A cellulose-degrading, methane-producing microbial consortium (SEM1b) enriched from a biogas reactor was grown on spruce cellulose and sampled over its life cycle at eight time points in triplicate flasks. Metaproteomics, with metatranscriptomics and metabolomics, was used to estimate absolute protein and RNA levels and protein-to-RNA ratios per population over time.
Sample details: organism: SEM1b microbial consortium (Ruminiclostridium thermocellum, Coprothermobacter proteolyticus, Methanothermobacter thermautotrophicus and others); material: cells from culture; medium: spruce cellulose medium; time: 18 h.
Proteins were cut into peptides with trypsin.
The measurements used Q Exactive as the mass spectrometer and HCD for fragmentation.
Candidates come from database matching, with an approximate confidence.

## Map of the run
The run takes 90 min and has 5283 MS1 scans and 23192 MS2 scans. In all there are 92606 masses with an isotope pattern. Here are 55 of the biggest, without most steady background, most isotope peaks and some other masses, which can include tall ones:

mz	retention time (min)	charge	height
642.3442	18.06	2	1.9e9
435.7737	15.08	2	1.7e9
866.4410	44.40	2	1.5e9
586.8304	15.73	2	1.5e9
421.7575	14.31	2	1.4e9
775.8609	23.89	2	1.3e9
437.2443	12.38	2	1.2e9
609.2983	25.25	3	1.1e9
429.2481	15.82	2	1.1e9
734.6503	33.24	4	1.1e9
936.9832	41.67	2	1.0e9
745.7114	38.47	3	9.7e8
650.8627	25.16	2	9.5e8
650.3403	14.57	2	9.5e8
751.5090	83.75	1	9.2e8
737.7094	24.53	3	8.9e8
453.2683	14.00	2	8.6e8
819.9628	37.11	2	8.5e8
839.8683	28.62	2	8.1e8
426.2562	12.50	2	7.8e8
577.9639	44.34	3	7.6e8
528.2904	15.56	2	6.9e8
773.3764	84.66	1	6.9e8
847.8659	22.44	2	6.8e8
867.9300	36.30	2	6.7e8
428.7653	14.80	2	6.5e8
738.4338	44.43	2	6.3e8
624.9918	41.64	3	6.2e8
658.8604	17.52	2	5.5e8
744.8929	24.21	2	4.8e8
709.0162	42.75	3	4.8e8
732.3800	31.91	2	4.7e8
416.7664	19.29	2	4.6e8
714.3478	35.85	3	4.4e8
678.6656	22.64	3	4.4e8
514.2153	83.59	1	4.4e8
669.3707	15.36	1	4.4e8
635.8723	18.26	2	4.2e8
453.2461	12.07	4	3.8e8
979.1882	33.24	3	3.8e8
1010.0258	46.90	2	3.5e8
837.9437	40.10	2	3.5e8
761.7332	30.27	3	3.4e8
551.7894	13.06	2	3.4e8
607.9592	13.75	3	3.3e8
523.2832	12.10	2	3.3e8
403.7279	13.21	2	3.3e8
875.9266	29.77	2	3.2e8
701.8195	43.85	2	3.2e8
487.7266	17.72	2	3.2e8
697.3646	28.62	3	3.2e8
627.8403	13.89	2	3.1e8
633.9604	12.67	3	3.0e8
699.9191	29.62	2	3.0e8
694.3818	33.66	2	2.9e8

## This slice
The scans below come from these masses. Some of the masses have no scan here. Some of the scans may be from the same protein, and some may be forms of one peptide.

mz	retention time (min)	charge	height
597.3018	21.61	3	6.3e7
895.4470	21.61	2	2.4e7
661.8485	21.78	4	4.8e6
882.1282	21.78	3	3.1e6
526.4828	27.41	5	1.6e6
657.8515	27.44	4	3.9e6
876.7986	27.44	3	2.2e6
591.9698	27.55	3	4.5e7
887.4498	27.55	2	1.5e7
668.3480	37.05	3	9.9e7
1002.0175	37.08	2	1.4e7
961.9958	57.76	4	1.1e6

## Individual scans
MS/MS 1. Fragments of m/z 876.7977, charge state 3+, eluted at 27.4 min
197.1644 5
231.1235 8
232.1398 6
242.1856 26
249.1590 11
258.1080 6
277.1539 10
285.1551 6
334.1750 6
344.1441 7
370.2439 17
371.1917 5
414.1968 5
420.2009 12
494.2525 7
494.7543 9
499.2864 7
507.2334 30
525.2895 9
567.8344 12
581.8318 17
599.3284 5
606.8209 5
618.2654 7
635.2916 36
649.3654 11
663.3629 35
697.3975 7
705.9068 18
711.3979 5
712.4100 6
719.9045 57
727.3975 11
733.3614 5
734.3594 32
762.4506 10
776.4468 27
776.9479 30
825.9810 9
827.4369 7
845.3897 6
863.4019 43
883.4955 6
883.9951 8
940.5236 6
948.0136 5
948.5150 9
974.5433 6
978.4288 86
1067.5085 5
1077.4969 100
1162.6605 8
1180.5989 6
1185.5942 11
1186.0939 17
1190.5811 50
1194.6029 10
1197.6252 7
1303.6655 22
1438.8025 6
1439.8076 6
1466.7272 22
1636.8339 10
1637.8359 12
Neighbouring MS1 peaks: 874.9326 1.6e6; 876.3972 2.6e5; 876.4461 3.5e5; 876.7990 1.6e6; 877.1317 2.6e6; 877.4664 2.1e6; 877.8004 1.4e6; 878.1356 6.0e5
Rank 1: LKQELDKHGIYLIVDEVQSGMGR (confidence 0.99)
Peak labels: 232.1398 (y(2)), 420.2009 (y(4)), 507.2334 (y(5)), 635.2916 (y(6)), 734.3594 (y(7)), 863.4019 (y(8)), 978.4288 (y(9)), 1077.4969 (y(10)), 1190.5811 (y(11)), 1303.6655 (y(12)), 1466.7272 (y(13)), 1636.8339 (y(15)), 242.1856 (b(2)), 370.2439 (b(3)), 499.2864 (b(4)), 727.3975 (b(6)), 525.2895 (b(9)++), 1162.6605 (b(10)), 581.8318 (b(10)++), 663.3629 (b(11)++), 1438.8025 (b(12)), 719.9045 (b(12)++), 776.4468 (b(13)++), 825.9810 (b(14)++), 883.4955 (b(15)++), 948.0136 (b(16)++), 618.2654 (y(6)-NH3), 845.3897 (y(8)-H2O), 1185.5942 (y(21)-NH3++), 974.5433 (b(8)-H2O), 711.3979 (b(12)-NH3++), 249.1590 (int IY-CO), 258.1080 (int QE), 277.1539 (int IY), 334.1750 (int GIY), 344.1441 (int VDE), 371.1917 (int QEL), 776.9479 (b(13)++ M+1), 883.9951 (b(15)++ M+1), 948.5150 (b(16)++ M+1), 1186.0939 (y(21)-NH3++ M+1), 1439.8076 (b(12) M+1), 1637.8359 (y(15) M+1)

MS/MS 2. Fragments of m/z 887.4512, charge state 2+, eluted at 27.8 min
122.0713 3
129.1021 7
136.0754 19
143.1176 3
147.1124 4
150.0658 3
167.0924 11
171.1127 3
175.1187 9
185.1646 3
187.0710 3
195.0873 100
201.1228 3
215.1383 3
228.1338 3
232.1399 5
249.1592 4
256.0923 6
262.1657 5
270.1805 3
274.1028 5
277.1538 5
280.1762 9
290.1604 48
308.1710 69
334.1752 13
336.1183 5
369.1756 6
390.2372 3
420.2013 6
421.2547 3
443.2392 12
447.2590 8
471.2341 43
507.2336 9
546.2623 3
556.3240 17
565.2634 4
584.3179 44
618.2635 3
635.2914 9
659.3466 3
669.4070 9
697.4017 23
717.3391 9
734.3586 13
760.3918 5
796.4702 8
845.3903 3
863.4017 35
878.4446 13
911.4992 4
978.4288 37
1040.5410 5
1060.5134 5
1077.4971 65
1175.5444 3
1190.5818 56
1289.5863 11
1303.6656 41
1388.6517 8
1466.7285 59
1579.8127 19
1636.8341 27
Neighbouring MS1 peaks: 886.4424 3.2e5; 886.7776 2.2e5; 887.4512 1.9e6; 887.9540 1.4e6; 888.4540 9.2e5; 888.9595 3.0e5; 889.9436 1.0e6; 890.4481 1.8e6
Compared with scan 1, this peptide measures about 854.48 Da lighter. The peaks in common include scan 1's y(7), y(8), y(9), y(10), y(11), y(12), y(13) and y(15). Shifted by that mass: that scan's b(10) to 308.1710 (b(3) here), b(12) to 584.3179 (b(5) here).
Rank 1: HGIYLIVDEVQSGMGR (confidence 0.99)
Peak labels: 175.1187 (y(1)), 232.1399 (y(2)), 420.2013 (y(4)), 507.2336 (y(5)), 635.2914 (y(6)), 734.3586 (y(7)), 863.4017 (y(8)), 978.4288 (y(9)), 1077.4971 (y(10)), 1190.5818 (y(11)), 1303.6656 (y(12)), 1466.7285 (y(13)), 1579.8127 (y(14)), 1636.8341 (y(15)), 195.0873 (b(2)), 308.1710 (b(3)), 471.2341 (b(4)), 584.3179 (b(5)), 697.4017 (b(6)), 796.4702 (b(7)), 911.4992 (b(8)), 1040.5410 (b(9)), 618.2635 (y(6)-NH3), 717.3391 (y(7)-NH3), 845.3903 (y(8)-H2O), 290.1604 (b(3)-H2O), 167.0924 (a(2)), 280.1762 (a(3)), 443.2392 (a(4)), 556.3240 (a(5)), 669.4070 (a(6)), 878.4446 (parent-H2O++), 143.1176 (int GI-CO), 171.1127 (int GI), 228.1338 (int VQ), 249.1592 (int IY-CO), 277.1538 (int IY), 334.1752 (int GIY), 390.2372 (int IYL), 447.2590 (int GIYL), 136.0754 (Y immonium)

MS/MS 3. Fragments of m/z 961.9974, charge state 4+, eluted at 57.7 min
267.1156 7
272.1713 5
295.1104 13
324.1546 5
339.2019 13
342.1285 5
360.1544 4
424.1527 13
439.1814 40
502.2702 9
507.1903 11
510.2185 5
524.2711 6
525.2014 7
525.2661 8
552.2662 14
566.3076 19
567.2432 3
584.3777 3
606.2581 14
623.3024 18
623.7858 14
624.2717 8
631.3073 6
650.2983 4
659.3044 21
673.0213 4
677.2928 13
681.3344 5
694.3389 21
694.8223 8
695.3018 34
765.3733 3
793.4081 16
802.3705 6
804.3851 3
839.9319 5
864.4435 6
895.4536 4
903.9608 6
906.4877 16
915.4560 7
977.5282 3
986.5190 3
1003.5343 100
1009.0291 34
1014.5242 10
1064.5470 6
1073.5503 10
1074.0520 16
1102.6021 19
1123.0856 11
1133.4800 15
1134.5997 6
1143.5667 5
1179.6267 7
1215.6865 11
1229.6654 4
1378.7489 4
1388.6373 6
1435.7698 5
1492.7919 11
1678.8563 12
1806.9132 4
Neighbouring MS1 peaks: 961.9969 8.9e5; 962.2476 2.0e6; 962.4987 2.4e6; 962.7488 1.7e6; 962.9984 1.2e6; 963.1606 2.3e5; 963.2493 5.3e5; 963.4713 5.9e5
Rank 1: none found

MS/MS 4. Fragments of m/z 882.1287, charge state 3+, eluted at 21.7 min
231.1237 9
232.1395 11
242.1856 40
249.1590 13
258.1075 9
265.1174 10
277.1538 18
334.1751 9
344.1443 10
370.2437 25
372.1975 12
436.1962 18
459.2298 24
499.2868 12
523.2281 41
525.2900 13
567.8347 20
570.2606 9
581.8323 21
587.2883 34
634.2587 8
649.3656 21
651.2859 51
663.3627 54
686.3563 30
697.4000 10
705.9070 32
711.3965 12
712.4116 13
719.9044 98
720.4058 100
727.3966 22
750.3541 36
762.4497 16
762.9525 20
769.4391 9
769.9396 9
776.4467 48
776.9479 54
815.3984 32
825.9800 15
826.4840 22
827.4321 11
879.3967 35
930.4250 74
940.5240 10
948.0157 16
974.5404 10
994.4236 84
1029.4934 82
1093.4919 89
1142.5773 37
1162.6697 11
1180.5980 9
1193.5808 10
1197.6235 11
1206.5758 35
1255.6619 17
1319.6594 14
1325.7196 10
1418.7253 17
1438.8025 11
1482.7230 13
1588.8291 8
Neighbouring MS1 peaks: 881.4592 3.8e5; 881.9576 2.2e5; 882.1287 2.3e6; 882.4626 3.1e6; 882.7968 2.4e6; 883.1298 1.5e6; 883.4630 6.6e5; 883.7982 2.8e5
Against scan 1, the neutral mass is about 15.99 Da heavier. Shared peaks include scan 1's b(10)++, b(11)++, b(12), b(12)++, b(13)++, b(14)++, b(16)++ and y(2). Shifted by that mass: scan 1's y(4) to 436.1962, y(5) to 523.2281, y(6) to 651.2859, y(7) to 750.3541, y(8) to 879.3967.
Rank 1: LKQELDKHGIYLIVDEVQSGM(ox)GR (confidence 0.99)
Peak labels: 232.1395 (y(2)), 436.1962 (y(4)), 523.2281 (y(5)), 651.2859 (y(6)), 750.3541 (y(7)), 879.3967 (y(8)), 994.4236 (y(9)), 1093.4919 (y(10)), 1206.5758 (y(11)), 1319.6594 (y(12)), 1482.7230 (y(13)), 242.1856 (b(2)), 370.2437 (b(3)), 499.2868 (b(4)), 727.3966 (b(6)), 525.2900 (b(9)++), 581.8323 (b(10)++), 1325.7196 (b(11)), 663.3627 (b(11)++), 1438.8025 (b(12)), 719.9044 (b(12)++), 776.4467 (b(13)++), 825.9800 (b(14)++), 948.0157 (b(16)++), 372.1975 (y(4)-CH4SO), 459.2298 (y(5)-CH4SO), 587.2883 (y(6)-CH4SO), 634.2587 (y(6)-NH3), 686.3563 (y(7)-CH4SO), 815.3984 (y(8)-CH4SO), 930.4250 (y(9)-CH4SO), 1029.4934 (y(10)-CH4SO), 1142.5773 (y(11)-CH4SO), 1255.6619 (y(12)-CH4SO), 1418.7253 (y(13)-CH4SO), 1588.8291 (y(15)-CH4SO), 1193.5808 (y(21)-NH3++), 974.5404 (b(8)-H2O), 711.3965 (b(12)-NH3++), 249.1590 (int IY-CO), 258.1075 (int QE), 277.1538 (int IY), 334.1751 (int GIY), 344.1443 (int VDE), 720.4058 (b(12)++ M+1), 776.9479 (b(13)++ M+1), 826.4840 (b(14)++ M+1)

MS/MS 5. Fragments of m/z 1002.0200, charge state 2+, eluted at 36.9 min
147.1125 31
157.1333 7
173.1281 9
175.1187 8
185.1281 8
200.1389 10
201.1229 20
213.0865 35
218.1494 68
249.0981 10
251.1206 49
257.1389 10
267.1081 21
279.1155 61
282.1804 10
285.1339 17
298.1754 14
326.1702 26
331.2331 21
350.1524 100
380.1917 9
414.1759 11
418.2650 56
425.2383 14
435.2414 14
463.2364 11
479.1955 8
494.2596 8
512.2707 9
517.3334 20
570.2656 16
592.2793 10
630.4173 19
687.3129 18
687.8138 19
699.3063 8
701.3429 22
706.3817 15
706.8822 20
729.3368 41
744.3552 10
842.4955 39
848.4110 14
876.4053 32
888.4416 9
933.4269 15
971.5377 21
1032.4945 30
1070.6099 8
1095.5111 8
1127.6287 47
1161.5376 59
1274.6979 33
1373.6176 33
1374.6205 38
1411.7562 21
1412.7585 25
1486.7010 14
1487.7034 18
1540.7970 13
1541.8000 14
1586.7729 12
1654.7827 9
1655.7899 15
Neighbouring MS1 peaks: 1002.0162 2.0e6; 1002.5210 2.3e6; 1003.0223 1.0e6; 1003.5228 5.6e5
Rank 1: MFAIEHFGVEPDIVSIAK (confidence 0.99)
Peak labels: 147.1125 (y(1)), 218.1494 (y(2)), 331.2331 (y(3)), 418.2650 (y(4)), 517.3334 (y(5)), 630.4173 (y(6)), 842.4955 (y(8)), 971.5377 (y(9)), 1070.6099 (y(10)), 1127.6287 (y(11)), 1274.6979 (y(12)), 1411.7562 (y(13)), 706.3817 (y(13)++), 1540.7970 (y(14)), 279.1155 (b(2)), 350.1524 (b(3)), 463.2364 (b(4)), 592.2793 (b(5)), 729.3368 (b(6)), 876.4053 (b(7)), 933.4269 (b(8)), 1032.4945 (b(9)), 1161.5376 (b(10)), 1373.6176 (b(12)), 687.3129 (b(12)++), 1486.7010 (b(13)), 200.1389 (y(2)-H2O), 201.1229 (y(2)-NH3), 1654.7827 (b(15)-H2O), 251.1206 (a(2)), 435.2414 (a(4)), 701.3429 (a(6)), 848.4110 (a(7)), 157.1333 (int AI-CO), 185.1281 (int AI), 213.0865 (int PD), 249.0981 (int EH-H2O), 257.1389 (int HF-CO), 267.1081 (int EH), 285.1339 (int HF), 326.1702 (int VEP), 380.1917 (int IEH), 414.1759 (int EHF), 425.2383 (int PDIV), 512.2707 (int PDIVS), 687.8138 (b(12)++ M+1), 706.8822 (y(13)++ M+1), 1374.6205 (b(12) M+1), 1412.7585 (y(13) M+1), 1487.7034 (b(13) M+1), 1541.8000 (y(14) M+1), 1655.7899 (b(15)-H2O M+1)

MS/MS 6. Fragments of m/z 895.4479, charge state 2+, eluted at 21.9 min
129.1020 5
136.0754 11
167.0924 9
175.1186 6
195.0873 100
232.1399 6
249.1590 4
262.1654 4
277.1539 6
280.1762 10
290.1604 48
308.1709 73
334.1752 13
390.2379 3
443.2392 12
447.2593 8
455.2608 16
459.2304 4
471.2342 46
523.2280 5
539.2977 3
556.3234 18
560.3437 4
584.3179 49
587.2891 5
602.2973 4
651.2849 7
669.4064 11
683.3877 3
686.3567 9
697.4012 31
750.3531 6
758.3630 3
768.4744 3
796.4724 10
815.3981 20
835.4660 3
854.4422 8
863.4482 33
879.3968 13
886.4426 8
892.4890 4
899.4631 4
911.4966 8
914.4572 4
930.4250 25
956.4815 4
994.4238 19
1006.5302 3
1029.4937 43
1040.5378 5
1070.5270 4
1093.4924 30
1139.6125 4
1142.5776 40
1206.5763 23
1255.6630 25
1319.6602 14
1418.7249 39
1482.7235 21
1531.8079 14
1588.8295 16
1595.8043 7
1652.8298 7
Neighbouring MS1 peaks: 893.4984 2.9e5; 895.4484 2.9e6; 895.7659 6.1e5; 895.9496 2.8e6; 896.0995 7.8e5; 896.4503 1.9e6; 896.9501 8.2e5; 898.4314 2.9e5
Compared with scan 2, this peptide measures about 15.99 Da heavier. Shared peaks include that scan's b(4), b(5), b(6), b(7), b(8), b(9), y(1) and y(2). Moved by the same mass: scan 2's y(5) to 523.2280, y(6) to 651.2849, y(7) to 750.3531, y(8) to 879.3968, y(9) to 994.4238.
Rank 1: HGIYLIVDEVQSGM(ox)GR (confidence 0.99)
Peak labels: 175.1186 (y(1)), 232.1399 (y(2)), 523.2280 (y(5)), 651.2849 (y(6)), 750.3531 (y(7)), 879.3968 (y(8)), 994.4238 (y(9)), 1093.4924 (y(10)), 1206.5763 (y(11)), 1319.6602 (y(12)), 1482.7235 (y(13)), 1595.8043 (y(14)), 1652.8298 (y(15)), 195.0873 (b(2)), 308.1709 (b(3)), 471.2342 (b(4)), 584.3179 (b(5)), 697.4012 (b(6)), 796.4724 (b(7)), 911.4966 (b(8)), 1040.5378 (b(9)), 1139.6125 (b(10)), 459.2304 (y(5)-CH4SO), 587.2891 (y(6)-CH4SO), 686.3567 (y(7)-CH4SO), 815.3981 (y(8)-CH4SO), 930.4250 (y(9)-CH4SO), 1029.4937 (y(10)-CH4SO), 1142.5776 (y(11)-CH4SO), 1255.6630 (y(12)-CH4SO), 1418.7249 (y(13)-CH4SO), 1531.8079 (y(14)-CH4SO), 1588.8295 (y(15)-CH4SO), 290.1604 (b(3)-H2O), 167.0924 (a(2)), 280.1762 (a(3)), 443.2392 (a(4)), 556.3234 (a(5)), 669.4064 (a(6)), 768.4744 (a(7)), 863.4482 (parent-CH4SO++), 886.4426 (parent-H2O++), 249.1590 (int IY-CO), 277.1539 (int IY), 334.1752 (int GIY), 390.2379 (int IYL), 447.2593 (int GIYL), 136.0754 (Y immonium)

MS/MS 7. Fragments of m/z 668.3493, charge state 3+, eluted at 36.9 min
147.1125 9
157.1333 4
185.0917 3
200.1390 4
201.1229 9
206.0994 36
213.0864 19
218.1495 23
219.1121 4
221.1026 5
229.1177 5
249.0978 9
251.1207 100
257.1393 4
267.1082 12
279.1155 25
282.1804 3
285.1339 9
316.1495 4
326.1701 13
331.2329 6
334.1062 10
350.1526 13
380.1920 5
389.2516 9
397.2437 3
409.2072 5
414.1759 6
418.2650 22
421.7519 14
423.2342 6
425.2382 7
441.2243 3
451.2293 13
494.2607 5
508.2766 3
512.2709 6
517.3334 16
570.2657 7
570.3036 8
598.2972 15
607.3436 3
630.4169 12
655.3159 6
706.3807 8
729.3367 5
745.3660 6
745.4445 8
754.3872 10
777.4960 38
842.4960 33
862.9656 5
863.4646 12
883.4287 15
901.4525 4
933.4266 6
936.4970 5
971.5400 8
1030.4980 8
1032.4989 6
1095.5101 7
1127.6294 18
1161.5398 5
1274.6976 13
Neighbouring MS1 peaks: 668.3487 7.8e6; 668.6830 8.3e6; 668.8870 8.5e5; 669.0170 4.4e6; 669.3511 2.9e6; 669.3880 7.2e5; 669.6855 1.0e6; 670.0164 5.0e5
The same neutral mass as scan 5, in a different charge state and at about the same time. Recurring here: that scan's y(4), y(5), y(6), y(8), y(9), y(11), y(12) and y(13)++.
Rank 1: MFAIEHFGVEPDIVSIAK (confidence 0.99)
Peak labels: 147.1125 (y(1)), 218.1495 (y(2)), 331.2329 (y(3)), 418.2650 (y(4)), 517.3334 (y(5)), 630.4169 (y(6)), 745.4445 (y(7)), 842.4960 (y(8)), 421.7519 (y(8)++), 971.5400 (y(9)), 1127.6294 (y(11)), 1274.6976 (y(12)), 706.3807 (y(13)++), 862.9656 (y(16)++), 936.4970 (y(17)++), 279.1155 (b(2)), 350.1526 (b(3)), 729.3367 (b(6)), 933.4266 (b(8)), 1032.4989 (b(9)), 1161.5398 (b(10)), 200.1390 (y(2)-H2O), 201.1229 (y(2)-NH3), 251.1207 (a(2)), 185.0917 (int PD-CO), 213.0864 (int PD), 219.1121 (int FA), 229.1177 (int VE), 249.0978 (int EH-H2O), 257.1393 (int HF-CO), 267.1082 (int EH), 285.1339 (int HF), 326.1701 (int VEP), 380.1920 (int IEH), 414.1759 (int EHF), 425.2382 (int PDIV), 441.2243 (int HFGV), 451.2293 (int AIEH), 512.2709 (int PDIVS)

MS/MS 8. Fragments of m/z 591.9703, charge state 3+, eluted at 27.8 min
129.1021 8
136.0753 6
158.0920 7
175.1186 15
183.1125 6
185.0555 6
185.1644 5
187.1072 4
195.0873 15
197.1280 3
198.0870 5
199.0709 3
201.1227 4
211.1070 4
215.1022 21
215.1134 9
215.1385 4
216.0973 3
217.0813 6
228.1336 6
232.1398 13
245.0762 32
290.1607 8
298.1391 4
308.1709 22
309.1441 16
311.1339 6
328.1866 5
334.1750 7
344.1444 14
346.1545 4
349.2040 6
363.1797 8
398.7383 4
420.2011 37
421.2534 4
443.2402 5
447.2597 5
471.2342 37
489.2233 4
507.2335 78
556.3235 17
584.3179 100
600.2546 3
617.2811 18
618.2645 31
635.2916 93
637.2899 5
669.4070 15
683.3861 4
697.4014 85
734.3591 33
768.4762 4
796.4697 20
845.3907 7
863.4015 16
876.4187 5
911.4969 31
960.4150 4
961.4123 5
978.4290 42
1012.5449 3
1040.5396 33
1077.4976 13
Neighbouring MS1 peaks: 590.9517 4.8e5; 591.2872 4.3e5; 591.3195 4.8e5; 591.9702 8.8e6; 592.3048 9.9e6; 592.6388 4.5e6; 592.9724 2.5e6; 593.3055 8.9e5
Same neutral mass as scan 2, at another charge and at about the same time. Shared peaks include that scan's y(2), y(4), y(5), y(6), y(7), y(8), y(9) and y(10).
Rank 1: HGIYLIVDEVQSGMGR (confidence 0.99)
Peak labels: 175.1186 (y(1)), 232.1398 (y(2)), 363.1797 (y(3)), 420.2011 (y(4)), 507.2335 (y(5)), 635.2916 (y(6)), 734.3591 (y(7)), 863.4015 (y(8)), 978.4290 (y(9)), 1077.4976 (y(10)), 195.0873 (b(2)), 308.1709 (b(3)), 471.2342 (b(4)), 584.3179 (b(5)), 697.4014 (b(6)), 349.2040 (b(6)++), 796.4697 (b(7)), 398.7383 (b(7)++), 911.4969 (b(8)), 1040.5396 (b(9)), 158.0920 (y(1)-NH3), 215.1134 (y(2)-NH3), 346.1545 (y(3)-NH3), 489.2233 (y(5)-H2O), 617.2811 (y(6)-H2O), 618.2645 (y(6)-NH3), 309.1441 (y(6)-H2O++), 845.3907 (y(8)-H2O), 960.4150 (y(9)-H2O), 290.1607 (b(3)-H2O), 443.2402 (a(4)), 556.3235 (a(5)), 669.4070 (a(6)), 768.4762 (a(7)), 1012.5449 (a(9)), 187.1072 (int VD-CO), 198.0870 (int QS-H2O), 215.1022 (int VD), 216.0973 (int QS), 217.0813 (int DE-CO), 228.1336 (int VQ), 245.0762 (int DE), 328.1866 (int IVD), 334.1750 (int GIY), 344.1444 (int VDE), 447.2597 (int GIYL), 136.0753 (Y immonium), 961.4123 (y(9)-H2O M+1)

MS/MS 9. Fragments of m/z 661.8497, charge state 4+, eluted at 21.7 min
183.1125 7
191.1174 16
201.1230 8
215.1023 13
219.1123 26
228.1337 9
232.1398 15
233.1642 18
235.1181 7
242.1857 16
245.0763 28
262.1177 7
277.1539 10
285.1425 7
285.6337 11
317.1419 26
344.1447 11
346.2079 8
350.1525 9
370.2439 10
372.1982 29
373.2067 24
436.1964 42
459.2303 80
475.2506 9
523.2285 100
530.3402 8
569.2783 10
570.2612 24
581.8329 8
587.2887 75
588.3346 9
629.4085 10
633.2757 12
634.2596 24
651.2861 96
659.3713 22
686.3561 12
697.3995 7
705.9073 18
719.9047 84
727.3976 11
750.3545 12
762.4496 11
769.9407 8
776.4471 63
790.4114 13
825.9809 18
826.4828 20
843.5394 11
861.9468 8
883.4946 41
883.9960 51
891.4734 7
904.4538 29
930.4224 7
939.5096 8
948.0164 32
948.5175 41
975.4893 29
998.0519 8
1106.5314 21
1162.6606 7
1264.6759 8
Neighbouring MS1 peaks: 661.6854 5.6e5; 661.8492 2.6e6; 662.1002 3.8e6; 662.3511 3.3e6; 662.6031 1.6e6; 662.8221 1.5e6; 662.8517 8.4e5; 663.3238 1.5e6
Same neutral mass as scan 4, in a different charge state and at about the same time. Shared peaks include that scan's b(13)++, b(14)++, b(16)++, y(2), y(4), y(5), y(6) and y(7).
Rank 1: LKQELDKHGIYLIVDEVQSGM(ox)GR (confidence 0.99)
Peak labels: 232.1398 (y(2)), 436.1964 (y(4)), 523.2285 (y(5)), 262.1177 (y(5)++), 651.2861 (y(6)), 750.3545 (y(7)), 242.1857 (b(2)), 370.2439 (b(3)), 727.3976 (b(6)), 1162.6606 (b(10)), 581.8329 (b(10)++), 719.9047 (b(12)++), 776.4471 (b(13)++), 825.9809 (b(14)++), 883.4946 (b(15)++), 948.0164 (b(16)++), 372.1982 (y(4)-CH4SO), 459.2303 (y(5)-CH4SO), 587.2887 (y(6)-CH4SO), 633.2757 (y(6)-H2O), 634.2596 (y(6)-NH3), 317.1419 (y(6)-H2O++), 686.3561 (y(7)-CH4SO), 930.4224 (y(9)-CH4SO), 939.5096 (b(16)-NH3++), 215.1023 (int VD), 228.1337 (int VQ), 245.0763 (int DE), 277.1539 (int IY), 344.1447 (int VDE), 826.4828 (b(14)++ M+1), 883.9960 (b(15)++ M+1), 948.5175 (b(16)++ M+1)

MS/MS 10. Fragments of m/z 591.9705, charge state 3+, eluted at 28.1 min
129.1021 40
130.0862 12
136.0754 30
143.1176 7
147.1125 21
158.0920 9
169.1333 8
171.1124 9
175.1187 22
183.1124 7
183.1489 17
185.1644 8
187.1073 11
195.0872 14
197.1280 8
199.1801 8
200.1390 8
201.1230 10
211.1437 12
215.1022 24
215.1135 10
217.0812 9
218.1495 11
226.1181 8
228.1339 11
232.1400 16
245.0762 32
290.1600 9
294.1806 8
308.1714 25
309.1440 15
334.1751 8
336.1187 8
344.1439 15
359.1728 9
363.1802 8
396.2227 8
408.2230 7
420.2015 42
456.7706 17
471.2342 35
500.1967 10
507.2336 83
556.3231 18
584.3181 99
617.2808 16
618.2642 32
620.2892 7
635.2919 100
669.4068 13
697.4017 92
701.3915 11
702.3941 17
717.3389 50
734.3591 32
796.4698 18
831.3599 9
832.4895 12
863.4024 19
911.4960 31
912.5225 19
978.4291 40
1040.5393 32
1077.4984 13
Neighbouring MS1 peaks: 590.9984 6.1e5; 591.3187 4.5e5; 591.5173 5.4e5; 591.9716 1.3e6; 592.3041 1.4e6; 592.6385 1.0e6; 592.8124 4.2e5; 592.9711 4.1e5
Same precursor as scan 8 and at about the same time. Shared peaks include that scan's y(3), y(4), y(5), y(6), y(7), y(8), y(9) and y(10).
Rank 1: HGIYLIVDEVQSGMGR (confidence 0.99)
Peak labels: 175.1187 (y(1)), 232.1400 (y(2)), 363.1802 (y(3)), 420.2015 (y(4)), 507.2336 (y(5)), 635.2919 (y(6)), 734.3591 (y(7)), 863.4024 (y(8)), 978.4291 (y(9)), 1077.4984 (y(10)), 195.0872 (b(2)), 308.1714 (b(3)), 471.2342 (b(4)), 584.3181 (b(5)), 697.4017 (b(6)), 796.4698 (b(7)), 911.4960 (b(8)), 1040.5393 (b(9)), 158.0920 (y(1)-NH3), 215.1135 (y(2)-NH3), 617.2808 (y(6)-H2O), 618.2642 (y(6)-NH3), 309.1440 (y(6)-H2O++), 717.3389 (y(7)-NH3), 359.1728 (y(7)-NH3++), 290.1600 (b(3)-H2O), 556.3231 (a(5)), 669.4068 (a(6)), 143.1176 (int GI-CO), 171.1124 (int GI), 187.1073 (int VD-CO), 200.1390 (int VQ-CO), 215.1022 (int VD), 217.0812 (int DE-CO), 228.1339 (int VQ), 245.0762 (int DE), 334.1751 (int GIY), 344.1439 (int VDE), 136.0754 (Y immonium)

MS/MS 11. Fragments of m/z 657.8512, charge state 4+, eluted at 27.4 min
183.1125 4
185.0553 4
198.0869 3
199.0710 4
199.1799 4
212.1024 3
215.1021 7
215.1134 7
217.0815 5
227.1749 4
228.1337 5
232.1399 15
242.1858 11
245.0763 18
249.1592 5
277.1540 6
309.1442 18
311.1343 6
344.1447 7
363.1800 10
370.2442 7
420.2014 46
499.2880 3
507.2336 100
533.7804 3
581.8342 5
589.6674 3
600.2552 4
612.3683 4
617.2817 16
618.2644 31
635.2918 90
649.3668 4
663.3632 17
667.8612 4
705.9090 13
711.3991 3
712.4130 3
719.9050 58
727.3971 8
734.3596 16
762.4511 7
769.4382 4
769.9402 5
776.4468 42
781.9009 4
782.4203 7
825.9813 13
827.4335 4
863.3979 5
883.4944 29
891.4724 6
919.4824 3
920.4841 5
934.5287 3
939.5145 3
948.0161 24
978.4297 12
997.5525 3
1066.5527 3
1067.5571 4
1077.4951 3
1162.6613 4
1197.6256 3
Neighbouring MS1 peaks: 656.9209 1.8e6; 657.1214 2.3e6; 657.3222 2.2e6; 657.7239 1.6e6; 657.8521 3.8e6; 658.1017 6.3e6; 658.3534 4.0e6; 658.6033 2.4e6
Same neutral mass as scan 1, in a different charge state and at about the same time. The peaks in common include that scan's y(2), y(4), y(5), y(6), y(7), y(8), y(9) and y(10).
Rank 1: LKQELDKHGIYLIVDEVQSGMGR (confidence 0.99)
Peak labels: 232.1399 (y(2)), 363.1800 (y(3)), 420.2014 (y(4)), 507.2336 (y(5)), 635.2918 (y(6)), 734.3596 (y(7)), 863.3979 (y(8)), 978.4297 (y(9)), 1077.4951 (y(10)), 242.1858 (b(2)), 370.2442 (b(3)), 499.2880 (b(4)), 612.3683 (b(5)), 727.3971 (b(6)), 1162.6613 (b(10)), 581.8342 (b(10)++), 663.3632 (b(11)++), 719.9050 (b(12)++), 776.4468 (b(13)++), 825.9813 (b(14)++), 883.4944 (b(15)++), 948.0161 (b(16)++), 997.5525 (b(17)++), 215.1134 (y(2)-NH3), 617.2817 (y(6)-H2O), 618.2644 (y(6)-NH3), 309.1442 (y(6)-H2O++), 781.9009 (y(14)-NH3++), 199.1799 (int LI-CO), 215.1021 (int VD), 217.0815 (int DE-CO), 227.1749 (int LI), 228.1337 (int VQ), 245.0763 (int DE), 249.1592 (int IY-CO), 277.1540 (int IY), 344.1447 (int VDE)

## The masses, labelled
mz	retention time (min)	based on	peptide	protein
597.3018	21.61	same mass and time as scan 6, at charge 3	HGIYLIVDEVQSGM(ox)GR	4-aminobutyrate aminotransferase (B5Y9D6)
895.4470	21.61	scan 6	HGIYLIVDEVQSGM(ox)GR	4-aminobutyrate aminotransferase (B5Y9D6)
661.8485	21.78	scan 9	LKQELDKHGIYLIVDEVQSGM(ox)GR	4-aminobutyrate aminotransferase (B5Y9D6)
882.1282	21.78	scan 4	LKQELDKHGIYLIVDEVQSGM(ox)GR	4-aminobutyrate aminotransferase (B5Y9D6)
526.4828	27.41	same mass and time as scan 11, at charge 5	LKQELDKHGIYLIVDEVQSGMGR	4-aminobutyrate aminotransferase (B5Y9D6)
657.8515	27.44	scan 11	LKQELDKHGIYLIVDEVQSGMGR	4-aminobutyrate aminotransferase (B5Y9D6)
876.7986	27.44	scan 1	LKQELDKHGIYLIVDEVQSGMGR	4-aminobutyrate aminotransferase (B5Y9D6)
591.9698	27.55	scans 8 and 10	HGIYLIVDEVQSGMGR	4-aminobutyrate aminotransferase (B5Y9D6)
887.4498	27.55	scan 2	HGIYLIVDEVQSGMGR	4-aminobutyrate aminotransferase (B5Y9D6)
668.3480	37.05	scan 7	MFAIEHFGVEPDIVSIAK	4-aminobutyrate aminotransferase (B5Y9D6)
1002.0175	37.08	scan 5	MFAIEHFGVEPDIVSIAK	4-aminobutyrate aminotransferase (B5Y9D6)
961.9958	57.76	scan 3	unlabelled	-

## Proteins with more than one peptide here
- Scans 1, 2, 4, 5, 6, 7, 8, 9, 10 and 11: 3 peptides of 4-aminobutyrate aminotransferase (COPRO5265_1072, B5Y9D6, Coprothermobacter proteolyticus). These scans cover residues 243-265 and 269-286 of its 440 residues.